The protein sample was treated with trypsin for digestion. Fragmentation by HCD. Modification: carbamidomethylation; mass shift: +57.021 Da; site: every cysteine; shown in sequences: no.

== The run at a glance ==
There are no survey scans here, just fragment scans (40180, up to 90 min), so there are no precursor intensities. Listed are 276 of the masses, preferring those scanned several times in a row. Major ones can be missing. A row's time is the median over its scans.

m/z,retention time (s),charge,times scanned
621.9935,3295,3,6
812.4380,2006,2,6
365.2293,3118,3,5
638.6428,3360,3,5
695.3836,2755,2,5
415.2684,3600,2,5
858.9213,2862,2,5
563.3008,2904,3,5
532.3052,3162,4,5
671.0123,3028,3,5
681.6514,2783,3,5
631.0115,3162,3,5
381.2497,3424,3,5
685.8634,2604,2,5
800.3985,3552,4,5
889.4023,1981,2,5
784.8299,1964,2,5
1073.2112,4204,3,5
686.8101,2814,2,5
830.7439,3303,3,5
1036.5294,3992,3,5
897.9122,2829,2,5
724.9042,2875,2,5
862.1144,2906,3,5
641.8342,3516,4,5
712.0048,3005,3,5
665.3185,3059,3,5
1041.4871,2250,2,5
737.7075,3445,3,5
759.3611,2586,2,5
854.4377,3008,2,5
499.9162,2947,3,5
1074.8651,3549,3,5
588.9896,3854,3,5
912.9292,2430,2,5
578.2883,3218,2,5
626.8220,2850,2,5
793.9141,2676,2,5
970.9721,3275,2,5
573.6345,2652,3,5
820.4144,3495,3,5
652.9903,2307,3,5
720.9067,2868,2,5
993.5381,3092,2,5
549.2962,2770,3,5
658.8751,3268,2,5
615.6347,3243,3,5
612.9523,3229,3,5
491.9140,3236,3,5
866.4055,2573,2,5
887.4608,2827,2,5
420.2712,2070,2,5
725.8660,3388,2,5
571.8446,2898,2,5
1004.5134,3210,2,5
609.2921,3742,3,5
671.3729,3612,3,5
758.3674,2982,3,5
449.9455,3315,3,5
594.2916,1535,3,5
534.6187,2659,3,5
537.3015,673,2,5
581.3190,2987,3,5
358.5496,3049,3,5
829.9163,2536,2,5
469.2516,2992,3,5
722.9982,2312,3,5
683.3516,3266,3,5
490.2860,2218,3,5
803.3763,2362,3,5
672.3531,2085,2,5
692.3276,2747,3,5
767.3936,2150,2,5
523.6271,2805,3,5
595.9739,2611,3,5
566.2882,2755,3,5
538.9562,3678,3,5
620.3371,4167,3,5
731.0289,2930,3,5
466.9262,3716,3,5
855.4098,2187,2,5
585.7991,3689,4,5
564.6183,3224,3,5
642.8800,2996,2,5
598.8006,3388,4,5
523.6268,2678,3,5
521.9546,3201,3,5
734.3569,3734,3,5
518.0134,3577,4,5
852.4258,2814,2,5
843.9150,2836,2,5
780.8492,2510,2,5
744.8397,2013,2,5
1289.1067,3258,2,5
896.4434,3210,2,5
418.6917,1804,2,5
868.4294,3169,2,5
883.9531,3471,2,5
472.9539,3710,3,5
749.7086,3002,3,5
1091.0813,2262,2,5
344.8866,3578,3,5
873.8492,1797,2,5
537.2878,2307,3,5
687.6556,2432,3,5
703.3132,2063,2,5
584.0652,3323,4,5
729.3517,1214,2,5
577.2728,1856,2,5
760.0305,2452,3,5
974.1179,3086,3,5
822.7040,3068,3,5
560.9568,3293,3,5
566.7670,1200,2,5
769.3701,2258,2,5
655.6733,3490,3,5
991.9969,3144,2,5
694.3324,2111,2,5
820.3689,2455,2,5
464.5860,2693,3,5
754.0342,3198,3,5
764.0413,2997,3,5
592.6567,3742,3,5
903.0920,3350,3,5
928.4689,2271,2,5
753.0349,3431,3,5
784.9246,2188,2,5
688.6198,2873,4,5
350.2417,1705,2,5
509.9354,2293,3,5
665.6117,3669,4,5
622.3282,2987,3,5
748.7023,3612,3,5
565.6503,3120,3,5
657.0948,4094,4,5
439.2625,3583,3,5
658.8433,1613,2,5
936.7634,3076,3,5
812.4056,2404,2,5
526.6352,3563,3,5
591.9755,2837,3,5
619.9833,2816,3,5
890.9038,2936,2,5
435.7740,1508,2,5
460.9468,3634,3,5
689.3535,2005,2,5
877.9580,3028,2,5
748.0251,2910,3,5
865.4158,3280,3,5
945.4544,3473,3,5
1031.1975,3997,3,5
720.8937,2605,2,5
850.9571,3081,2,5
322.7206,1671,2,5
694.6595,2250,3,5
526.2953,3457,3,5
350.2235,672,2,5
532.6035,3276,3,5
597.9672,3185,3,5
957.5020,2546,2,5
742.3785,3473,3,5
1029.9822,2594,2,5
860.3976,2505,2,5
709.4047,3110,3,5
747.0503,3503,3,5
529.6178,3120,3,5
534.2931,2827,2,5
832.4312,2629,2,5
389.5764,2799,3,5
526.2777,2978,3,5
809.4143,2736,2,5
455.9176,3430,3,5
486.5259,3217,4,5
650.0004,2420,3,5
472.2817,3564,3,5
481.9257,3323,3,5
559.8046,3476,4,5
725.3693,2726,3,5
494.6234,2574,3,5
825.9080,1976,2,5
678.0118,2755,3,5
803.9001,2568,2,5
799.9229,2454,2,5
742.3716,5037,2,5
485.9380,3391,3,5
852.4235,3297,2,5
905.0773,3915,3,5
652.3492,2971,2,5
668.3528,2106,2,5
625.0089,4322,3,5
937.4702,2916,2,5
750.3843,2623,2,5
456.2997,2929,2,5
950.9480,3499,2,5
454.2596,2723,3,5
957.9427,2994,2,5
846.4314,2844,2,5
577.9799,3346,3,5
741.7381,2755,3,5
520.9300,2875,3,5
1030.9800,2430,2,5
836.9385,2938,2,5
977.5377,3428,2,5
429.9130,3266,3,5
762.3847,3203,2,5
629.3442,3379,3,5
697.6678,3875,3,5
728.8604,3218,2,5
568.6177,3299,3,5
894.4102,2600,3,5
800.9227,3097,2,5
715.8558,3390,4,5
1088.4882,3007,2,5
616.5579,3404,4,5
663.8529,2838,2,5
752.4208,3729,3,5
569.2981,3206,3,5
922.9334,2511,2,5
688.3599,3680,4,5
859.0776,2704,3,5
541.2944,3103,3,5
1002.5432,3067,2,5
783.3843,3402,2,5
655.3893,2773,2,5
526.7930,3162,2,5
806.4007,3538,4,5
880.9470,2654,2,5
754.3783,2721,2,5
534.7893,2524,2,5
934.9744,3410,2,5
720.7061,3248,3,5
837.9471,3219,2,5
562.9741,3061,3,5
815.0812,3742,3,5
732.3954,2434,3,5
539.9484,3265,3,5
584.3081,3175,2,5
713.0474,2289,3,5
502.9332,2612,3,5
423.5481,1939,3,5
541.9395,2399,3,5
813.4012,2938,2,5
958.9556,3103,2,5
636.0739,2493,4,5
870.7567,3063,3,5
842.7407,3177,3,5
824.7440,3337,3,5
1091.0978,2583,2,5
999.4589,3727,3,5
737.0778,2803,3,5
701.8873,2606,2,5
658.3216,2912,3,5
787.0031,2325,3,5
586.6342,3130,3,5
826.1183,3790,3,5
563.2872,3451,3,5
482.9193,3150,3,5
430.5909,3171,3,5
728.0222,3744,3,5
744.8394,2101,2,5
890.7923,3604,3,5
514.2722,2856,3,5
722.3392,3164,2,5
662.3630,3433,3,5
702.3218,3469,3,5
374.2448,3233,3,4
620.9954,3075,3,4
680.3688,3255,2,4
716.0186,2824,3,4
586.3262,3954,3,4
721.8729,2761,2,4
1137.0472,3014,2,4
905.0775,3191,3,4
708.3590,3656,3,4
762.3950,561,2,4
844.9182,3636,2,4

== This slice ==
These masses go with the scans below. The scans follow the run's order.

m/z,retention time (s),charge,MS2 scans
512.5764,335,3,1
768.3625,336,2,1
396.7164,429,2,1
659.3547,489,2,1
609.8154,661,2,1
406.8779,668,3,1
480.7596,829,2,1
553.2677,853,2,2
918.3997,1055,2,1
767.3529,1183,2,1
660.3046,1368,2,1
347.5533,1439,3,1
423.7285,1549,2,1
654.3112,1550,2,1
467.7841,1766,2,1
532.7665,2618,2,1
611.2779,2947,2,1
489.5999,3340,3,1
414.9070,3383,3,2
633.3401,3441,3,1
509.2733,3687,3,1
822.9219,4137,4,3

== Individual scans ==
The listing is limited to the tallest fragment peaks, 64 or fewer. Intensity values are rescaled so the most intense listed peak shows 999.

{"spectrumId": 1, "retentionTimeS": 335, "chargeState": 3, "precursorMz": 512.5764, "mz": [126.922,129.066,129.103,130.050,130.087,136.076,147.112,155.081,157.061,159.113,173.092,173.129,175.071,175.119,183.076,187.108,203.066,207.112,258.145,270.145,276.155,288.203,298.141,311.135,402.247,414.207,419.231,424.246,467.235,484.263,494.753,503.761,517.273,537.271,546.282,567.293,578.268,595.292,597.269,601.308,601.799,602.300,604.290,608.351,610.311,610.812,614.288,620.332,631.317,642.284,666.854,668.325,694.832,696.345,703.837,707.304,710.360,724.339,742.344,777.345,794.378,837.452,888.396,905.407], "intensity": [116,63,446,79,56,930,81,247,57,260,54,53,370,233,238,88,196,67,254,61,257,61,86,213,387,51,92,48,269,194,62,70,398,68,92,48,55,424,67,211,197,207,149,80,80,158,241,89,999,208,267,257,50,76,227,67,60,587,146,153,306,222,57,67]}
Top candidate: EAQRQEYNDNLR (confidence 99%)
Assigned peaks: 136.076 -> immonium Y; 173.092 -> a2; 175.119 -> y1; 183.076 -> b2-H2O; 288.203 -> y2; 311.135 -> b3-H2O; 402.247 -> y3; 414.207 -> int RQE; 467.235 -> b4-H2O; 484.263 -> int AQRQ; 517.273 -> y4; 595.292 -> b5-H2O; 604.290 -> y9²⁺; 614.288 -> y5-NH3; 631.317 -> y5; 668.325 -> y10²⁺; 694.832 -> y11-H2O²⁺; 703.837 -> y11²⁺; 724.339 -> b6-H2O; 742.344 -> b6; 777.345 -> y6-NH3; 794.378 -> y6; 888.396 -> b7-NH3; 905.407 -> b7

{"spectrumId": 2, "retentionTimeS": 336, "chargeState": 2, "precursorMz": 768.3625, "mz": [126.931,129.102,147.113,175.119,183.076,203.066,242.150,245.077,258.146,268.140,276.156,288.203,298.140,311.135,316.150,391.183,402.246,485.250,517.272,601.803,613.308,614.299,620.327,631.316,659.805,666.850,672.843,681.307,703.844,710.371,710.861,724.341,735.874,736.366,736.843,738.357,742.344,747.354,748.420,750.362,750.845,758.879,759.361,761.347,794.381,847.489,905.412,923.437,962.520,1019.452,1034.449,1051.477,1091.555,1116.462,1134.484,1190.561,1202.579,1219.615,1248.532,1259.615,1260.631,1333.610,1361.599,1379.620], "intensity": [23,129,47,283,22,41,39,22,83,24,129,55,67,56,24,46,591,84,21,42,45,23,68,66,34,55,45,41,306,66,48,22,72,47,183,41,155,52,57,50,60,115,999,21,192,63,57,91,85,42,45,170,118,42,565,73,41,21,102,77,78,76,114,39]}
The same neutral mass as scan 1, at another charge and at about the same time. Recurring here: that scan's b7, y1, y2, y3, y4, y5, y6 and y11²⁺.
Top candidate: EAQRQEYNDNLR (confidence 99%)
Assigned peaks: 175.119 -> y1; 183.076 -> b2-H2O; 288.203 -> y2; 311.135 -> b3-H2O; 402.246 -> y3; 485.250 -> b4; 517.272 -> y4; 613.308 -> b5; 614.299 -> y5-NH3; 631.316 -> y5; 659.805 -> y10-NH3²⁺; 681.307 -> b11²⁺; 703.844 -> y11²⁺; 724.341 -> b6-H2O; 742.344 -> b6; 759.361 -> parent-H2O²⁺; 794.381 -> y6; 905.412 -> b7; 1019.452 -> b8; 1034.449 -> y8-NH3; 1051.477 -> y8; 1116.462 -> b9-H2O; 1134.484 -> b9; 1190.561 -> y9-NH3; 1248.532 -> b10; 1333.610 -> a11; 1361.599 -> b11

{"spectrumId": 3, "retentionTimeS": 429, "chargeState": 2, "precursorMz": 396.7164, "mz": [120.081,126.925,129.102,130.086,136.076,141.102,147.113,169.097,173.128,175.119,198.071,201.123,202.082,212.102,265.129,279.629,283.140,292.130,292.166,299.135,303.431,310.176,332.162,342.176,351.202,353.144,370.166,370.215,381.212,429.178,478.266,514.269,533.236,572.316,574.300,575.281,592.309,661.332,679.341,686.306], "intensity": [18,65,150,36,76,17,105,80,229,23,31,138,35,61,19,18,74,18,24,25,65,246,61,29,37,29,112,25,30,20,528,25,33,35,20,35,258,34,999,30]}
Top candidate: ISNPAYK (confidence 99%)
Assigned peaks: 129.102 -> y1-H2O; 130.086 -> y1-NH3; 136.076 -> immonium Y; 141.102 -> int PA-CO; 147.113 -> y1; 169.097 -> int PA; 173.128 -> a2; 201.123 -> b2; 202.082 -> int SN; 212.102 -> int NP; 283.140 -> int NPA; 292.166 -> y2-H2O; 299.135 -> int SNP; 310.176 -> y2; 332.162 -> int PAY; 381.212 -> y3; 478.266 -> y4; 575.281 -> y5-NH3; 592.309 -> y5; 661.332 -> y6-H2O; 679.341 -> y6

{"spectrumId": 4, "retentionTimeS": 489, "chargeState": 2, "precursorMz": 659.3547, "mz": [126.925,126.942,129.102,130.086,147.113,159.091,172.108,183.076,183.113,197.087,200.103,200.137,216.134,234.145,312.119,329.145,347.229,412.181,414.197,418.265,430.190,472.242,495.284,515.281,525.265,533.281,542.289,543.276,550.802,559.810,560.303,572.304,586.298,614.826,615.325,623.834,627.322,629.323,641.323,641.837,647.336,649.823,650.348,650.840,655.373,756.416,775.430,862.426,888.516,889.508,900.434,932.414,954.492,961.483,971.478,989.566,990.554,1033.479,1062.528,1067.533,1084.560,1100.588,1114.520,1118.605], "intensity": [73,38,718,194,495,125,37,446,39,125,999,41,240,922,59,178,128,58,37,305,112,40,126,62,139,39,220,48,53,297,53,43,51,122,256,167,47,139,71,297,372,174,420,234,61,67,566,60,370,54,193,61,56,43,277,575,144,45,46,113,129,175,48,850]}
Top candidate: AQETLKNDALSK (confidence 99%)
Assigned peaks: 129.102 -> y1-H2O; 130.086 -> y1-NH3; 147.113 -> y1; 172.108 -> a2; 183.076 -> b2-NH3; 200.103 -> b2; 216.134 -> y2-H2O; 234.145 -> y2; 312.119 -> b3-NH3; 329.145 -> b3; 347.229 -> y3; 412.181 -> b4-H2O; 414.197 -> int NDAL; 418.265 -> y4; 430.190 -> b4; 472.242 -> int QETL; 495.284 -> y9²⁺; 515.281 -> y5-H2O; 525.265 -> b5-H2O; 543.276 -> b5; 550.802 -> y10-H2O²⁺; 559.810 -> y10²⁺; 586.298 -> b11²⁺; 614.826 -> y11-H2O²⁺; 615.325 -> y11-NH3²⁺; 623.834 -> y11²⁺; 629.323 -> y6-H2O; 647.336 -> y6; 650.348 -> parent-H2O²⁺; 650.840 -> parent-NH3²⁺; 775.430 -> y7; 888.516 -> y8; 900.434 -> b8; 971.478 -> b9; 989.566 -> y9; 1067.533 -> b10-NH3; 1084.560 -> b10; 1100.588 -> y10-H2O; 1118.605 -> y10

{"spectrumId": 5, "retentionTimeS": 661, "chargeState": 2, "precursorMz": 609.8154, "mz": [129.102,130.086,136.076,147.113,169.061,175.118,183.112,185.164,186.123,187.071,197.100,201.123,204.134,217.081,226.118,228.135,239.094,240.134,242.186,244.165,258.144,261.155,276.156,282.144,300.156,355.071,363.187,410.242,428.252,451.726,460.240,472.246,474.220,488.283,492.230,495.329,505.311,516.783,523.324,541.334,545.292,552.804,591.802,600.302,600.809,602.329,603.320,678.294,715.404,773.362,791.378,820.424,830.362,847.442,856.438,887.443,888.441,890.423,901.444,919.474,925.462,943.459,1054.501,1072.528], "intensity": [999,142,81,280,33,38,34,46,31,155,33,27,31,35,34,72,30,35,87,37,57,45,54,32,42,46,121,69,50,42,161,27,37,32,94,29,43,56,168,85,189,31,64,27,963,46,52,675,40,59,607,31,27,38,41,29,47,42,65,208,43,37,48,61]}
Top candidate: EGLKIGEESEK (confidence 99%)
Assigned peaks: 129.102 -> y1-H2O; 130.086 -> y1-NH3; 147.113 -> y1; 169.061 -> b2-H2O; 187.071 -> b2; 217.081 -> int ES; 242.186 -> int LK; 258.144 -> y2-H2O; 276.156 -> y2; 282.144 -> b3-H2O; 300.156 -> b3; 363.187 -> y3; 410.242 -> b4-H2O; 428.252 -> b4; 451.726 -> y8-NH3²⁺; 460.240 -> y8²⁺; 474.220 -> y4-H2O; 492.230 -> y4; 516.783 -> y9²⁺; 523.324 -> b5-H2O; 541.334 -> b5; 545.292 -> y10²⁺; 600.809 -> parent-H2O²⁺; 678.294 -> y6; 773.362 -> y7-H2O; 791.378 -> y7; 856.438 -> b8; 919.474 -> y8; 925.462 -> b9-H2O; 1054.501 -> b10-H2O

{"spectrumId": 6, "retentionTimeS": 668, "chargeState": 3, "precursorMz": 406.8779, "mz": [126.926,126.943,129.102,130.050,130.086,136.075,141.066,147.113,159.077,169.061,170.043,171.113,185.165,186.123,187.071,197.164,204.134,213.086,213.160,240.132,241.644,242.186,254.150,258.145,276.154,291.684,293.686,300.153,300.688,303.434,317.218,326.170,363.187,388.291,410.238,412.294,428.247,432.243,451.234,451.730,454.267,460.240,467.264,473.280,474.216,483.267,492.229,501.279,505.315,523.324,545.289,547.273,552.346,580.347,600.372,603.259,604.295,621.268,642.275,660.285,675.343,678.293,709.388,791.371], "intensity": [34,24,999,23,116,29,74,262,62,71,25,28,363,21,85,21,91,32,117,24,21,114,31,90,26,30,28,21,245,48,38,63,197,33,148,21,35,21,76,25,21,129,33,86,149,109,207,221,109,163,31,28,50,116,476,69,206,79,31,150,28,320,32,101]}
The same neutral mass as scan 5, in a different charge state and at about the same time. The peaks in common include scan 5's y1, y2, y3, y4, y6, y7, y8²⁺ and y10²⁺.
Top candidate: EGLKIGEESEK (confidence 99%)
Assigned peaks: 129.102 -> y1-H2O; 130.086 -> y1-NH3; 147.113 -> y1; 159.077 -> a2; 169.061 -> b2-H2O; 171.113 -> int GL; 187.071 -> b2; 242.186 -> int LK; 258.145 -> y2-H2O; 276.154 -> y2; 300.153 -> b3; 363.187 -> y3; 410.238 -> b4-H2O; 412.294 -> int GLKI; 428.247 -> b4; 451.234 -> y8-H2O²⁺; 451.730 -> y8-NH3²⁺; 460.240 -> y8²⁺; 474.216 -> y4-H2O; 492.229 -> y4; 523.324 -> b5-H2O; 545.289 -> y10²⁺; 580.347 -> b6-H2O; 603.259 -> y5-H2O; 621.268 -> y5; 660.285 -> y6-H2O; 678.293 -> y6; 709.388 -> b7-H2O; 791.371 -> y7

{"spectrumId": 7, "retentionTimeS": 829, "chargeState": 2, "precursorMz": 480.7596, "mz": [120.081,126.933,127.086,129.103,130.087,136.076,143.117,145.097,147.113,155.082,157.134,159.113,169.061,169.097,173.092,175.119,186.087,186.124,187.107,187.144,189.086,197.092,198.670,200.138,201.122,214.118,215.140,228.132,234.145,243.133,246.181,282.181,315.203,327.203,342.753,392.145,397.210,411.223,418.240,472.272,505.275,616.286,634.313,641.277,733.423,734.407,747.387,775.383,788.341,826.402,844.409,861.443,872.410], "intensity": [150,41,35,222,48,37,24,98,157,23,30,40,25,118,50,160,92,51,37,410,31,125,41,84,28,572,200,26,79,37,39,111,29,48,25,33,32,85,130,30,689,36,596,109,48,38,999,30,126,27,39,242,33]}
Top candidate: VNLESGSVR (confidence 99%)
Assigned peaks: 159.113 -> int SV-CO; 169.097 -> int SV-H2O; 175.119 -> y1; 186.124 -> a2; 187.107 -> int SV; 197.092 -> b2-NH3; 200.138 -> int NL-CO; 214.118 -> b2; 215.140 -> int LE-CO; 228.132 -> int NL; 243.133 -> int LE; 327.203 -> b3; 418.240 -> y4; 505.275 -> y5; 634.313 -> y6; 844.409 -> y8-NH3; 861.443 -> y8

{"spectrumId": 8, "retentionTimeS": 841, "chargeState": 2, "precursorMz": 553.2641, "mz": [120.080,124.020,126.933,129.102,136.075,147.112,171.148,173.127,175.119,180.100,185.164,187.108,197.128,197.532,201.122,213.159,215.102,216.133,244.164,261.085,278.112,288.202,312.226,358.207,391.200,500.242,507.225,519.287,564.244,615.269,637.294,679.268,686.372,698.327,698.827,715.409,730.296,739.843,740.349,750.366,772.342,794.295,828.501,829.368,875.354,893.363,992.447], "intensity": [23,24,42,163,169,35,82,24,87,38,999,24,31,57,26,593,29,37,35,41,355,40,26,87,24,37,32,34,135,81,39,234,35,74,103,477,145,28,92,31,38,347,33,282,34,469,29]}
Top candidate: no reliable match

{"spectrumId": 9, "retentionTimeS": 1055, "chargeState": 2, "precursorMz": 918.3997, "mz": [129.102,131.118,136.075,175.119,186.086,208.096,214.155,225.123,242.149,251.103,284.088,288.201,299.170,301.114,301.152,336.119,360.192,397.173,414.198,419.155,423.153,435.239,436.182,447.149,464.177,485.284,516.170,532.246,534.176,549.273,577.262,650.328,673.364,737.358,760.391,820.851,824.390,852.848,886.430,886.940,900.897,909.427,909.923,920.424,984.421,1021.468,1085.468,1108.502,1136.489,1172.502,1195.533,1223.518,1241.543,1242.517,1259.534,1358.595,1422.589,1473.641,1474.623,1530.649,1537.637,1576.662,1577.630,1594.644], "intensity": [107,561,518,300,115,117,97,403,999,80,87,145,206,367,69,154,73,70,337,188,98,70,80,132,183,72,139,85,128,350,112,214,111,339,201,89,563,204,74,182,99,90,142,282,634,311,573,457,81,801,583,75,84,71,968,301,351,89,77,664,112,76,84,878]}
Top candidate: IQGDYSSTCSSTNM[Oxidation]LR (confidence 99%)
Assigned peaks: 136.075 -> immonium Y; 175.119 -> y1; 186.086 -> int QG; 214.155 -> a2; 225.123 -> b2-NH3; 242.149 -> b2; 251.103 -> int YS; 288.201 -> y2; 299.170 -> b3; 301.114 -> int QGD; 336.119 -> int GDY; 397.173 -> b4-NH3; 414.198 -> b4; 423.153 -> int GDYS; 435.239 -> y3; 464.177 -> int QGDY; 485.284 -> y4-CH4SO; 577.262 -> b5; 650.328 -> y5; 673.364 -> y6-CH4SO; 737.358 -> y6; 760.391 -> y7-CH4SO; 824.390 -> y7; 852.848 -> y15-H2O²⁺; 920.424 -> y8-CH4SO; 984.421 -> y8; 1021.468 -> y9-CH4SO; 1085.468 -> y9; 1108.502 -> y10-CH4SO; 1172.502 -> y10; 1195.533 -> y11-CH4SO; 1242.517 -> y11-NH3; 1259.534 -> y11; 1358.595 -> y12-CH4SO; 1422.589 -> y12; 1530.649 -> y14-CH4SO; 1577.630 -> y14-NH3; 1594.644 -> y14

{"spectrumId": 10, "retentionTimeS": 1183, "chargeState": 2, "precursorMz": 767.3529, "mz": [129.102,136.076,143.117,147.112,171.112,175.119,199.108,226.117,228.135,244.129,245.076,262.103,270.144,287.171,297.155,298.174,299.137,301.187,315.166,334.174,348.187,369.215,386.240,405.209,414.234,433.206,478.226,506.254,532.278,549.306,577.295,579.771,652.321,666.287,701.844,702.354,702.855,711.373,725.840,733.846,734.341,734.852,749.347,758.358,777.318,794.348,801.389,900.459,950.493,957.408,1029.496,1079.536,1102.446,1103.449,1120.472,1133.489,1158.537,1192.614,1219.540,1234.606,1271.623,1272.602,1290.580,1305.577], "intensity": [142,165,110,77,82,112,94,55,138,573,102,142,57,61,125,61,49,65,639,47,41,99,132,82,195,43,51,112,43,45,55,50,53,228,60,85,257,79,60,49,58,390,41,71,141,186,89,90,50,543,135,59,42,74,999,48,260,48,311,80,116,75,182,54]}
Top candidate: SGVAVYYQCTGSNK (confidence 99%)
Assigned peaks: 129.102 -> y1-H2O; 136.076 -> immonium Y; 143.117 -> int VA-CO; 147.112 -> y1; 171.112 -> int VA; 226.117 -> b3-H2O; 228.135 -> int GVA; 244.129 -> b3; 287.171 -> a4; 297.155 -> b4-H2O; 315.166 -> b4; 334.174 -> int AVY; 348.187 -> y3; 386.240 -> a5; 405.209 -> y4; 414.234 -> b5; 506.254 -> y5; 549.306 -> a6; 577.295 -> b6; 666.287 -> y6; 777.318 -> y7-NH3; 794.348 -> y7; 957.408 -> y8; 1103.449 -> y9-NH3; 1120.472 -> y9; 1219.540 -> y10; 1290.580 -> y11

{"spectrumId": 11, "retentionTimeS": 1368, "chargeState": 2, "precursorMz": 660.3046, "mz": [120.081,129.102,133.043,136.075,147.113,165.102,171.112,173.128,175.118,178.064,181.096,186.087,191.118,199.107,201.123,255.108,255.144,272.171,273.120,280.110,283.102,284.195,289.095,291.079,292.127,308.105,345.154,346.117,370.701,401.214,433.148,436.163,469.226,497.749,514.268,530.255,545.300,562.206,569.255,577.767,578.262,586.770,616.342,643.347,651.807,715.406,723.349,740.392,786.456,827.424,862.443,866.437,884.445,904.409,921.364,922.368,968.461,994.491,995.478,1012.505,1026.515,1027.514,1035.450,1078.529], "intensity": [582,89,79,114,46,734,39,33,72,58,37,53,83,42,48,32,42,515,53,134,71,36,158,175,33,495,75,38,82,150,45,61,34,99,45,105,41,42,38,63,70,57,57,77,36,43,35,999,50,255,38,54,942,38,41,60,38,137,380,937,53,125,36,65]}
Top candidate: FCQGSPLEEPR (confidence 99%)
Assigned peaks: 120.081 -> immonium F; 133.043 -> immonium C(cam); 175.118 -> y1; 186.087 -> int QG; 255.108 -> int QGS-H2O; 255.144 -> y2-NH3; 272.171 -> y2; 273.120 -> int QGS; 280.110 -> a2; 289.095 -> int CQ; 308.105 -> b2; 346.117 -> int CQG; 370.701 -> y6²⁺; 401.214 -> y3; 433.148 -> int CQGS; 436.163 -> b3; 469.226 -> int PLEE; 497.749 -> y9-H2O²⁺; 530.255 -> y4; 562.206 -> b5-H2O; 577.767 -> y10-H2O²⁺; 578.262 -> y10-NH3²⁺; 586.770 -> y10²⁺; 740.392 -> y6; 827.424 -> y7; 866.437 -> y8-H2O; 884.445 -> y8; 994.491 -> y9-H2O; 995.478 -> y9-NH3; 1012.505 -> y9
Likely also present: KEGEAPASPTPEAVASPVSR [z=3] - 545.300 -> y5; 616.342 -> y6; 715.406 -> y7; 968.461 -> b10

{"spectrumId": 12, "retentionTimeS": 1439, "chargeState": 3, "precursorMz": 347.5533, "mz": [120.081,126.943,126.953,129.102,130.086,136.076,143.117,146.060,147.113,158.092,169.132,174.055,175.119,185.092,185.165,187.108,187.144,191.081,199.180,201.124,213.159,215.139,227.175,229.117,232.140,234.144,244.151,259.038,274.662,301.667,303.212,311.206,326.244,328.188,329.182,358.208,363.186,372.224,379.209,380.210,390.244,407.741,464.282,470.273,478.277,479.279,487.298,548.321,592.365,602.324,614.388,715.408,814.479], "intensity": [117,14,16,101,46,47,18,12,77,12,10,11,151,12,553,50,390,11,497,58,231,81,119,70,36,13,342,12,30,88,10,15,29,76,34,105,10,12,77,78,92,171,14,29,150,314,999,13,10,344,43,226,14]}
Top candidate: LIVLDPSKR (confidence 99%)
Assigned peaks: 158.092 -> y1-NH3; 175.119 -> y1; 185.092 -> int PS; 185.165 -> int IV-CO; 199.180 -> a2; 201.124 -> int LD-CO; 213.159 -> int IV; 227.175 -> b2; 229.117 -> int LD; 244.151 -> y4²⁺; 301.667 -> y5²⁺; 303.212 -> y2; 326.244 -> b3; 328.188 -> int VLD; 358.208 -> y6²⁺; 390.244 -> y3; 407.741 -> y7²⁺; 464.282 -> y8²⁺; 470.273 -> y4-NH3; 487.298 -> y4; 602.324 -> y5; 715.408 -> y6; 814.479 -> y7

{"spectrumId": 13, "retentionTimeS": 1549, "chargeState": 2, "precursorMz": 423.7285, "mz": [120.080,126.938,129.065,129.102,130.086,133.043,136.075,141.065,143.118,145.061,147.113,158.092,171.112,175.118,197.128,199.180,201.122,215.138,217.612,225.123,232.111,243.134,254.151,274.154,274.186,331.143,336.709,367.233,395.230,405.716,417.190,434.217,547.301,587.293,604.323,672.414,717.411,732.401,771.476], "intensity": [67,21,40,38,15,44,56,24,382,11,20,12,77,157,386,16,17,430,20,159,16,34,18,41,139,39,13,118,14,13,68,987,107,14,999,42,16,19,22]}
Top candidate: ELGICVR (confidence 75%); alternatively ELGLCVR (confidence 25%)
These differ only by I and L, which have the same mass.
Assigned peaks, taking the likeliest candidate: 133.043 -> immonium C(cam); 143.118 -> int LG-CO; 158.092 -> y1-NH3; 171.112 -> int LG; 175.118 -> y1; 215.138 -> a2; 225.123 -> b2-H2O; 243.134 -> b2; 274.154 -> y4²⁺; 274.186 -> y2; 331.143 -> int GIC; 395.230 -> b4-H2O; 417.190 -> y3-NH3; 434.217 -> y3; 547.301 -> y4; 587.293 -> y5-NH3; 604.323 -> y5; 717.411 -> y6

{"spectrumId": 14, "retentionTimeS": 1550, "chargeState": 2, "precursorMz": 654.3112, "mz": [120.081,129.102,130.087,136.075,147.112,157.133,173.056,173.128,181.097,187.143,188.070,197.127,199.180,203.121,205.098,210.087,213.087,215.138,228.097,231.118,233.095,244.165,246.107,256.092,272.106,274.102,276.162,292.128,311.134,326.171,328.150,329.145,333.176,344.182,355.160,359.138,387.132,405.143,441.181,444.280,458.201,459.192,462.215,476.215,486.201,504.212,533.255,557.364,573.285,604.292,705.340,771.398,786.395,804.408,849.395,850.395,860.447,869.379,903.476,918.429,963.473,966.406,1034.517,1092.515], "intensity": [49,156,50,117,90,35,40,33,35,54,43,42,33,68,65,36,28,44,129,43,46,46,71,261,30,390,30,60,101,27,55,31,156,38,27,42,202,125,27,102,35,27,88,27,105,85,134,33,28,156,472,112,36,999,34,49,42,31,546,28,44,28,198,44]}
Top candidate: DGTMVVTAAEGEK (confidence 99%)
Assigned peaks: 129.102 -> y1-H2O; 130.087 -> y1-NH3; 147.112 -> y1; 173.056 -> b2; 203.121 -> int MV-CO; 205.098 -> int TM-CO; 231.118 -> int MV; 233.095 -> int TM; 246.107 -> a3; 256.092 -> b3-H2O; 274.102 -> b3; 329.145 -> int AAEG; 333.176 -> y3; 387.132 -> b4-H2O; 405.143 -> b4; 462.215 -> y4; 476.215 -> a5; 486.201 -> b5-H2O; 504.212 -> b5; 533.255 -> y5; 604.292 -> y6; 705.340 -> y7; 786.395 -> y8-H2O; 804.408 -> y8; 903.476 -> y9; 1034.517 -> y10

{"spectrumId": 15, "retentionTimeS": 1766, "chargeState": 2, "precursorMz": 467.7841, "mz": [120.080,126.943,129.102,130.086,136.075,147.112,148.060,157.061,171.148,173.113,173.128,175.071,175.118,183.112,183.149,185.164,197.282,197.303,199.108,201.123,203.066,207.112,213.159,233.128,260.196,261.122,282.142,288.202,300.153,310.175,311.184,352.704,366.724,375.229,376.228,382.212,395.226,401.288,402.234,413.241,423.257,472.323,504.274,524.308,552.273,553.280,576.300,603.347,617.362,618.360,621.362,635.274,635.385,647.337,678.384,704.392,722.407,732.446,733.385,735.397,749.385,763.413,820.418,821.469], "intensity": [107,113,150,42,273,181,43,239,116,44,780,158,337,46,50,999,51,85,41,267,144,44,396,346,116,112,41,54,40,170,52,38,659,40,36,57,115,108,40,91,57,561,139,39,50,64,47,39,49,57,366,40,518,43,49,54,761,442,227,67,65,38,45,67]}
Top candidate: LVTPTLYK (confidence 99%)
Assigned peaks: 129.102 -> y1-H2O; 130.086 -> y1-NH3; 136.075 -> immonium Y; 147.112 -> y1; 185.164 -> a2; 213.159 -> b2; 282.142 -> int TPT-H2O; 300.153 -> int TPT; 310.175 -> y2; 311.184 -> y5²⁺; 352.704 -> y6-H2O²⁺; 402.234 -> y7-H2O²⁺; 413.241 -> int TPTL; 423.257 -> y3; 524.308 -> y4; 603.347 -> y5-H2O; 621.362 -> y5; 704.392 -> y6-H2O; 722.407 -> y6; 821.469 -> y7

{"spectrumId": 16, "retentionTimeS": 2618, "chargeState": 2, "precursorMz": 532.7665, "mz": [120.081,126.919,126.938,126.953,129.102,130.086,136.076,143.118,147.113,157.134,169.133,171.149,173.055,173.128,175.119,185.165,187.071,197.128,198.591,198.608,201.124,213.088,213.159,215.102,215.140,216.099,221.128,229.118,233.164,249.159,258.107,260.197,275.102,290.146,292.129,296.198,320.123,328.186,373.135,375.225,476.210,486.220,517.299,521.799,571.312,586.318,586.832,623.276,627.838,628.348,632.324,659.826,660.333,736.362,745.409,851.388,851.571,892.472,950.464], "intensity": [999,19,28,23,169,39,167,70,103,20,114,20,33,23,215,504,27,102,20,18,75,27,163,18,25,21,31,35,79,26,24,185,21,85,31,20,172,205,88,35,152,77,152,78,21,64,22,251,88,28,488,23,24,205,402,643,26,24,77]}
Top candidate: DGFIDAADLK (confidence 99%)
Assigned peaks: 120.081 -> immonium F; 129.102 -> y1-H2O; 130.086 -> y1-NH3; 147.113 -> y1; 173.055 -> b2; 258.107 -> int DAA; 260.197 -> y2; 292.129 -> a3; 320.123 -> b3; 373.135 -> int DAAD; 375.225 -> y3; 517.299 -> y5; 632.324 -> y6; 745.409 -> y7; 892.472 -> y8

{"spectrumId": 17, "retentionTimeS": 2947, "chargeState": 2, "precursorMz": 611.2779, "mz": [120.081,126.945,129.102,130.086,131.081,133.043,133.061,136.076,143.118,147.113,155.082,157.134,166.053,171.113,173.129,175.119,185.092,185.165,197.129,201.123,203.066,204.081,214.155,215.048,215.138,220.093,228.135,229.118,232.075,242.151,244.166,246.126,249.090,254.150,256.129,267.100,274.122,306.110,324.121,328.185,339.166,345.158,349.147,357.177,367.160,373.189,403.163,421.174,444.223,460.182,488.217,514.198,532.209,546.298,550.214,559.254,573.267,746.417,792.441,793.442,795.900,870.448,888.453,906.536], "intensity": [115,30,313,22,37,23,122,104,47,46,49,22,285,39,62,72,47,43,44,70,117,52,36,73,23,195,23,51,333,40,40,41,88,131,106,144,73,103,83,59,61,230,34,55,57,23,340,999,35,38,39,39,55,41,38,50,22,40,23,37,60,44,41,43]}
Top candidate: ACLVDLEPGTM[Oxidation] (confidence 99%)
Assigned peaks: 133.043 -> immonium C(cam); 155.082 -> int PG; 166.053 -> y1; 201.123 -> int DL-CO; 204.081 -> a2; 229.118 -> int DL; 232.075 -> b2; 246.126 -> int CL-CO; 249.090 -> y2-H2O; 256.129 -> int PGT; 267.100 -> y2; 274.122 -> int CL; 306.110 -> y3-H2O; 324.121 -> y3; 328.185 -> int LVD; 345.158 -> b3; 357.177 -> y4-CH4SO; 373.189 -> int CLV; 403.163 -> y4-H2O; 421.174 -> y4; 444.223 -> b4; 488.217 -> int CLVD; 532.209 -> y5-H2O; 550.214 -> y5; 559.254 -> b5

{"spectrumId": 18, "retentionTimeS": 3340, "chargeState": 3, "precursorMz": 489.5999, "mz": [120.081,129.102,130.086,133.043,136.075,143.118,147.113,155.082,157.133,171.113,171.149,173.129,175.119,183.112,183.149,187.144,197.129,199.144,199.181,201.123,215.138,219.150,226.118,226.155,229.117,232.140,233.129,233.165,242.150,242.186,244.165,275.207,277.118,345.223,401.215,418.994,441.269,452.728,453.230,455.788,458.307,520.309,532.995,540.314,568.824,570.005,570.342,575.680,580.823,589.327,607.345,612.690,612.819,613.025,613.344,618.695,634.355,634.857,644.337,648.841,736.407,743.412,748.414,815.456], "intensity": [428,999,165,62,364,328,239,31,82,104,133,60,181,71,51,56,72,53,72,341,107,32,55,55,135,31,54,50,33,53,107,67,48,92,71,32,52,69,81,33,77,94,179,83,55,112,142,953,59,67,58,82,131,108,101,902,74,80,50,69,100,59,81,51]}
Top candidate: GLCGPYNAFVIKK (confidence 70%); alternatively other (confidence 30%)
Assigned peaks: 120.081 -> immonium F; 129.102 -> y1-H2O; 130.086 -> y1-NH3; 133.043 -> immonium C(cam); 136.075 -> immonium Y; 143.118 -> a2; 147.113 -> y1; 171.113 -> b2; 275.207 -> y2; 540.314 -> y9²⁺; 568.824 -> y10²⁺; 648.841 -> y11²⁺

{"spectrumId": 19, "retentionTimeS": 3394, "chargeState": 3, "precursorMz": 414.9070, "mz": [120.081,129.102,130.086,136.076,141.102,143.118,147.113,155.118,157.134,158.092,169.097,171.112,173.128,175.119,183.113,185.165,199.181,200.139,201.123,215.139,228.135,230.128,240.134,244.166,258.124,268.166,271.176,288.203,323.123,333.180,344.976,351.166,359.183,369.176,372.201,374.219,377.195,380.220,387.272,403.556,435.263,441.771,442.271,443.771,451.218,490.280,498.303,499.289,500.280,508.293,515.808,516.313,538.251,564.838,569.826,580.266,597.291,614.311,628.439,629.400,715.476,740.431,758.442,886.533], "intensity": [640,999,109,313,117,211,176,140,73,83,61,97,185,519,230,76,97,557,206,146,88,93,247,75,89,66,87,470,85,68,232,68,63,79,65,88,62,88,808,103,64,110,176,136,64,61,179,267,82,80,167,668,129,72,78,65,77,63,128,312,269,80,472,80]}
Top candidate: NLEKELEVLR (confidence 99%)
Assigned peaks: 158.092 -> y1-NH3; 175.119 -> y1; 200.139 -> a2; 228.135 -> b2; 271.176 -> y2-NH3; 288.203 -> y2; 387.272 -> y3; 435.263 -> y7-NH3²⁺; 443.771 -> y7²⁺; 498.303 -> y4-H2O; 499.289 -> y4-NH3; 508.293 -> y8²⁺; 516.313 -> y4; 564.838 -> y9²⁺; 597.291 -> b5-NH3; 614.311 -> b5; 629.400 -> y5; 740.431 -> y6-H2O; 758.442 -> y6; 886.533 -> y7

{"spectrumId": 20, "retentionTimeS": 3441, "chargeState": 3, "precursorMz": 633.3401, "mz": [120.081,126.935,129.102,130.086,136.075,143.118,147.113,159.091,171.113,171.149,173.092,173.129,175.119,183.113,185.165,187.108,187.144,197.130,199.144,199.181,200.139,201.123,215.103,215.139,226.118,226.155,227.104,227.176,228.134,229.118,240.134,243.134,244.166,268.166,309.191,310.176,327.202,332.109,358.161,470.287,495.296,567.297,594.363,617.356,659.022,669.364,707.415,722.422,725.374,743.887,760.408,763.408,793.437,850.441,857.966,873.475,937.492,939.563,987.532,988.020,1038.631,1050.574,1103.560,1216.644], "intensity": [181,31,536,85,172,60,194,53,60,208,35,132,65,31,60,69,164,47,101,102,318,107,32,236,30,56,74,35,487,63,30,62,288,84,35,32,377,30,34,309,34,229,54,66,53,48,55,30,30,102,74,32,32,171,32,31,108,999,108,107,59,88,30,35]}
Top candidate: VVPEEKLEEEVNAIATK (confidence 90%)
Assigned peaks: 129.102 -> y1-H2O; 130.086 -> y1-NH3; 147.113 -> y1; 171.149 -> a2; 199.144 -> b2; 567.297 -> y15³⁺; 617.356 -> y6; 850.441 -> y15²⁺; 1103.560 -> y10; 1216.644 -> y11

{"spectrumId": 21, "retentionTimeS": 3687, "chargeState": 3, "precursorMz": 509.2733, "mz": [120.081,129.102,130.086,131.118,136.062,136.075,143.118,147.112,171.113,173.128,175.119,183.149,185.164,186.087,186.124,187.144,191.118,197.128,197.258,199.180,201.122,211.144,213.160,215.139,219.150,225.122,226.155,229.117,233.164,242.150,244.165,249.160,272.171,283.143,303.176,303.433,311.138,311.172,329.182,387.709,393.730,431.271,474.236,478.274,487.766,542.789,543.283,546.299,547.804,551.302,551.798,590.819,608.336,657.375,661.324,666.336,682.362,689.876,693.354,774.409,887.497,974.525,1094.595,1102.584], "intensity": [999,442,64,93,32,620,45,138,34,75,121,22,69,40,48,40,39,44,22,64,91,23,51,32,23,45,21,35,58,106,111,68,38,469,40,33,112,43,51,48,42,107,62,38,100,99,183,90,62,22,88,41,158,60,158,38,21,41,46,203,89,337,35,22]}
Top candidate: FYLQSLLDDKQR (confidence 99%)
Assigned peaks: 120.081 -> immonium F; 136.075 -> immonium Y; 173.128 -> int SL-CO; 175.119 -> y1; 201.122 -> int SL; 229.117 -> int LD; 242.150 -> int LQ; 283.143 -> a2; 303.176 -> y2; 311.138 -> b2; 311.172 -> int LQS-H2O; 329.182 -> int LQS; 387.709 -> y6²⁺; 431.271 -> y3; 487.766 -> y8²⁺; 542.789 -> y9-H2O²⁺; 543.283 -> y9-NH3²⁺; 546.299 -> y4; 551.798 -> y9²⁺; 608.336 -> y10²⁺; 661.324 -> y5; 689.876 -> y11²⁺; 774.409 -> y6; 887.497 -> y7; 974.525 -> y8; 1102.584 -> y9

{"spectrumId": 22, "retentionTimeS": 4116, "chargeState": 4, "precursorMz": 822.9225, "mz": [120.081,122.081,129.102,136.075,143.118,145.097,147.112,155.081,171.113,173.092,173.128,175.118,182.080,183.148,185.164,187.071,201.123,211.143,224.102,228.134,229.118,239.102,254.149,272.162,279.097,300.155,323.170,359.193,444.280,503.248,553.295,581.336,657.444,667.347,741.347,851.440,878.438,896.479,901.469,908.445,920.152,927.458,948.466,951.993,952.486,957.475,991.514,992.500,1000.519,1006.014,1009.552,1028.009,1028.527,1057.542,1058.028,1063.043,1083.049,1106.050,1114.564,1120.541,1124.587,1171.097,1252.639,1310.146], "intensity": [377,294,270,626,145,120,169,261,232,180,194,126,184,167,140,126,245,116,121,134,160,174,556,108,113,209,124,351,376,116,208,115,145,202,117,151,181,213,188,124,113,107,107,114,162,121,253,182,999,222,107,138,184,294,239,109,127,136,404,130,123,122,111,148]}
Top candidate: ATVEGLVDYLNNPTTYDGLKDISEVHPSIK (confidence 99%)
Assigned peaks: 129.102 -> y1-H2O; 136.075 -> immonium Y; 143.118 -> int GL-CO; 145.097 -> a2; 147.112 -> y1; 155.081 -> b2-H2O; 171.113 -> int GL; 173.092 -> b2; 173.128 -> int TV-CO; 187.071 -> int EG; 201.123 -> int TV; 228.134 -> int LN; 229.118 -> int VE; 254.149 -> b3-H2O; 272.162 -> b3; 279.097 -> int DY; 300.155 -> int EGL; 444.280 -> y4; 553.295 -> b6-H2O; 581.336 -> y5; 667.347 -> y18³⁺; 896.479 -> y8; 901.469 -> y16²⁺; 948.466 -> b9; 951.993 -> y17²⁺; 991.514 -> y18-H2O²⁺; 1000.519 -> y18²⁺; 1009.552 -> y9; 1057.542 -> y19²⁺; 1083.049 -> b20²⁺; 1106.050 -> y20-NH3²⁺; 1114.564 -> y20²⁺; 1124.587 -> y10; 1171.097 -> y21²⁺; 1252.639 -> y22²⁺; 1310.146 -> y23²⁺

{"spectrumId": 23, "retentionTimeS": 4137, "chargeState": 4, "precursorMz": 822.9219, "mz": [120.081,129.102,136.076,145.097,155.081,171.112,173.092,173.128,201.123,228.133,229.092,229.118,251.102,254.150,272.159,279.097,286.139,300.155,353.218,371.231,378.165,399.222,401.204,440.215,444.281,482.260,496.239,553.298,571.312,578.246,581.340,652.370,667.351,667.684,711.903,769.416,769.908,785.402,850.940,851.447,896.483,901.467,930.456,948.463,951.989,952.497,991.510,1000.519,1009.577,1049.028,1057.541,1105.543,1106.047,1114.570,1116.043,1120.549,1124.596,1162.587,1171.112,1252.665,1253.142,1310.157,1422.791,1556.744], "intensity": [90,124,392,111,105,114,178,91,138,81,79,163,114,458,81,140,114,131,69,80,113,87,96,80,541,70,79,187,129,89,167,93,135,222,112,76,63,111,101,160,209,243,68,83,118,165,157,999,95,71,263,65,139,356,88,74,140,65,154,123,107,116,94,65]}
The same precursor as scan 22 and at about the same time. Recurring here: scan 22's y16²⁺, y17²⁺, y18²⁺, y18³⁺, y19²⁺, y20²⁺, y21²⁺ and y23²⁺.
Top candidate: ATVEGLVDYLNNPTTYDGLKDISEVHPSIK (confidence 99%)
Assigned peaks: 129.102 -> y1-H2O; 136.076 -> immonium Y; 145.097 -> a2; 155.081 -> b2-H2O; 171.112 -> int GL; 173.092 -> b2; 173.128 -> int TV-CO; 201.123 -> int TV; 228.133 -> int LN; 229.092 -> int NN; 229.118 -> int VE; 251.102 -> int DY-CO; 254.150 -> b3-H2O; 272.159 -> b3; 279.097 -> int DY; 286.139 -> int VEG; 300.155 -> int EGL; 378.165 -> int VDY; 399.222 -> int VEGL; 401.204 -> b4; 440.215 -> b5-H2O; 444.281 -> y4; 553.298 -> b6-H2O; 571.312 -> b6; 578.246 -> int PTTYD; 581.340 -> y5; 652.370 -> b7-H2O; 667.351 -> y18³⁺; 667.684 -> y18³⁺ 13C; 711.903 -> y13²⁺; 769.416 -> y14²⁺; 785.402 -> b8; 850.940 -> y15²⁺; 851.447 -> y15²⁺ 13C; 896.483 -> y8; 901.467 -> y16²⁺; 930.456 -> b9-H2O; 948.463 -> b9; 951.989 -> y17²⁺; 952.497 -> y17²⁺ 13C; 991.510 -> y18-H2O²⁺; 1000.519 -> y18²⁺; 1009.577 -> y9; 1049.028 -> y19-NH3²⁺; 1057.541 -> y19²⁺; 1105.543 -> y20-H2O²⁺; 1106.047 -> y20-NH3²⁺; 1114.570 -> y20²⁺; 1124.596 -> y10; 1162.587 -> y21-NH3²⁺; 1171.112 -> y21²⁺; 1310.157 -> y23²⁺; 1422.791 -> y13

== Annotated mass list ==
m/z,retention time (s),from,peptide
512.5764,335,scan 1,EAQRQEYNDNLR
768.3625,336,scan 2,EAQRQEYNDNLR
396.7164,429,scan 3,ISNPAYK
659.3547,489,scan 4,AQETLKNDALSK
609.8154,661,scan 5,EGLKIGEESEK
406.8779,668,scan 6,EGLKIGEESEK
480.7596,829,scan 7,VNLESGSVR
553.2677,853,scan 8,unknown
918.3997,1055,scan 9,IQGDYSSTCSSTNM[Oxidation]LR
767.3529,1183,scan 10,SGVAVYYQCTGSNK
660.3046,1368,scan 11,FCQGSPLEEPR
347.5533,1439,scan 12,LIVLDPSKR
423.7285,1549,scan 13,ELGICVR (I or L uncertain)
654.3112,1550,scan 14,DGTMVVTAAEGEK
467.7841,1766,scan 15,LVTPTLYK
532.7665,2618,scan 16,DGFIDAADLK
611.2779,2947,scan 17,ACLVDLEPGTM[Oxidation]
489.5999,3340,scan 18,GLCGPYNAFVIKK (uncertain)
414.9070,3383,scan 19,NLEKELEVLR
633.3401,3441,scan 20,VVPEEKLEEEVNAIATK
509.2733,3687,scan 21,FYLQSLLDDKQR
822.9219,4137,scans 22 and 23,ATVEGLVDYLNNPTTYDGLKDISEVHPSIK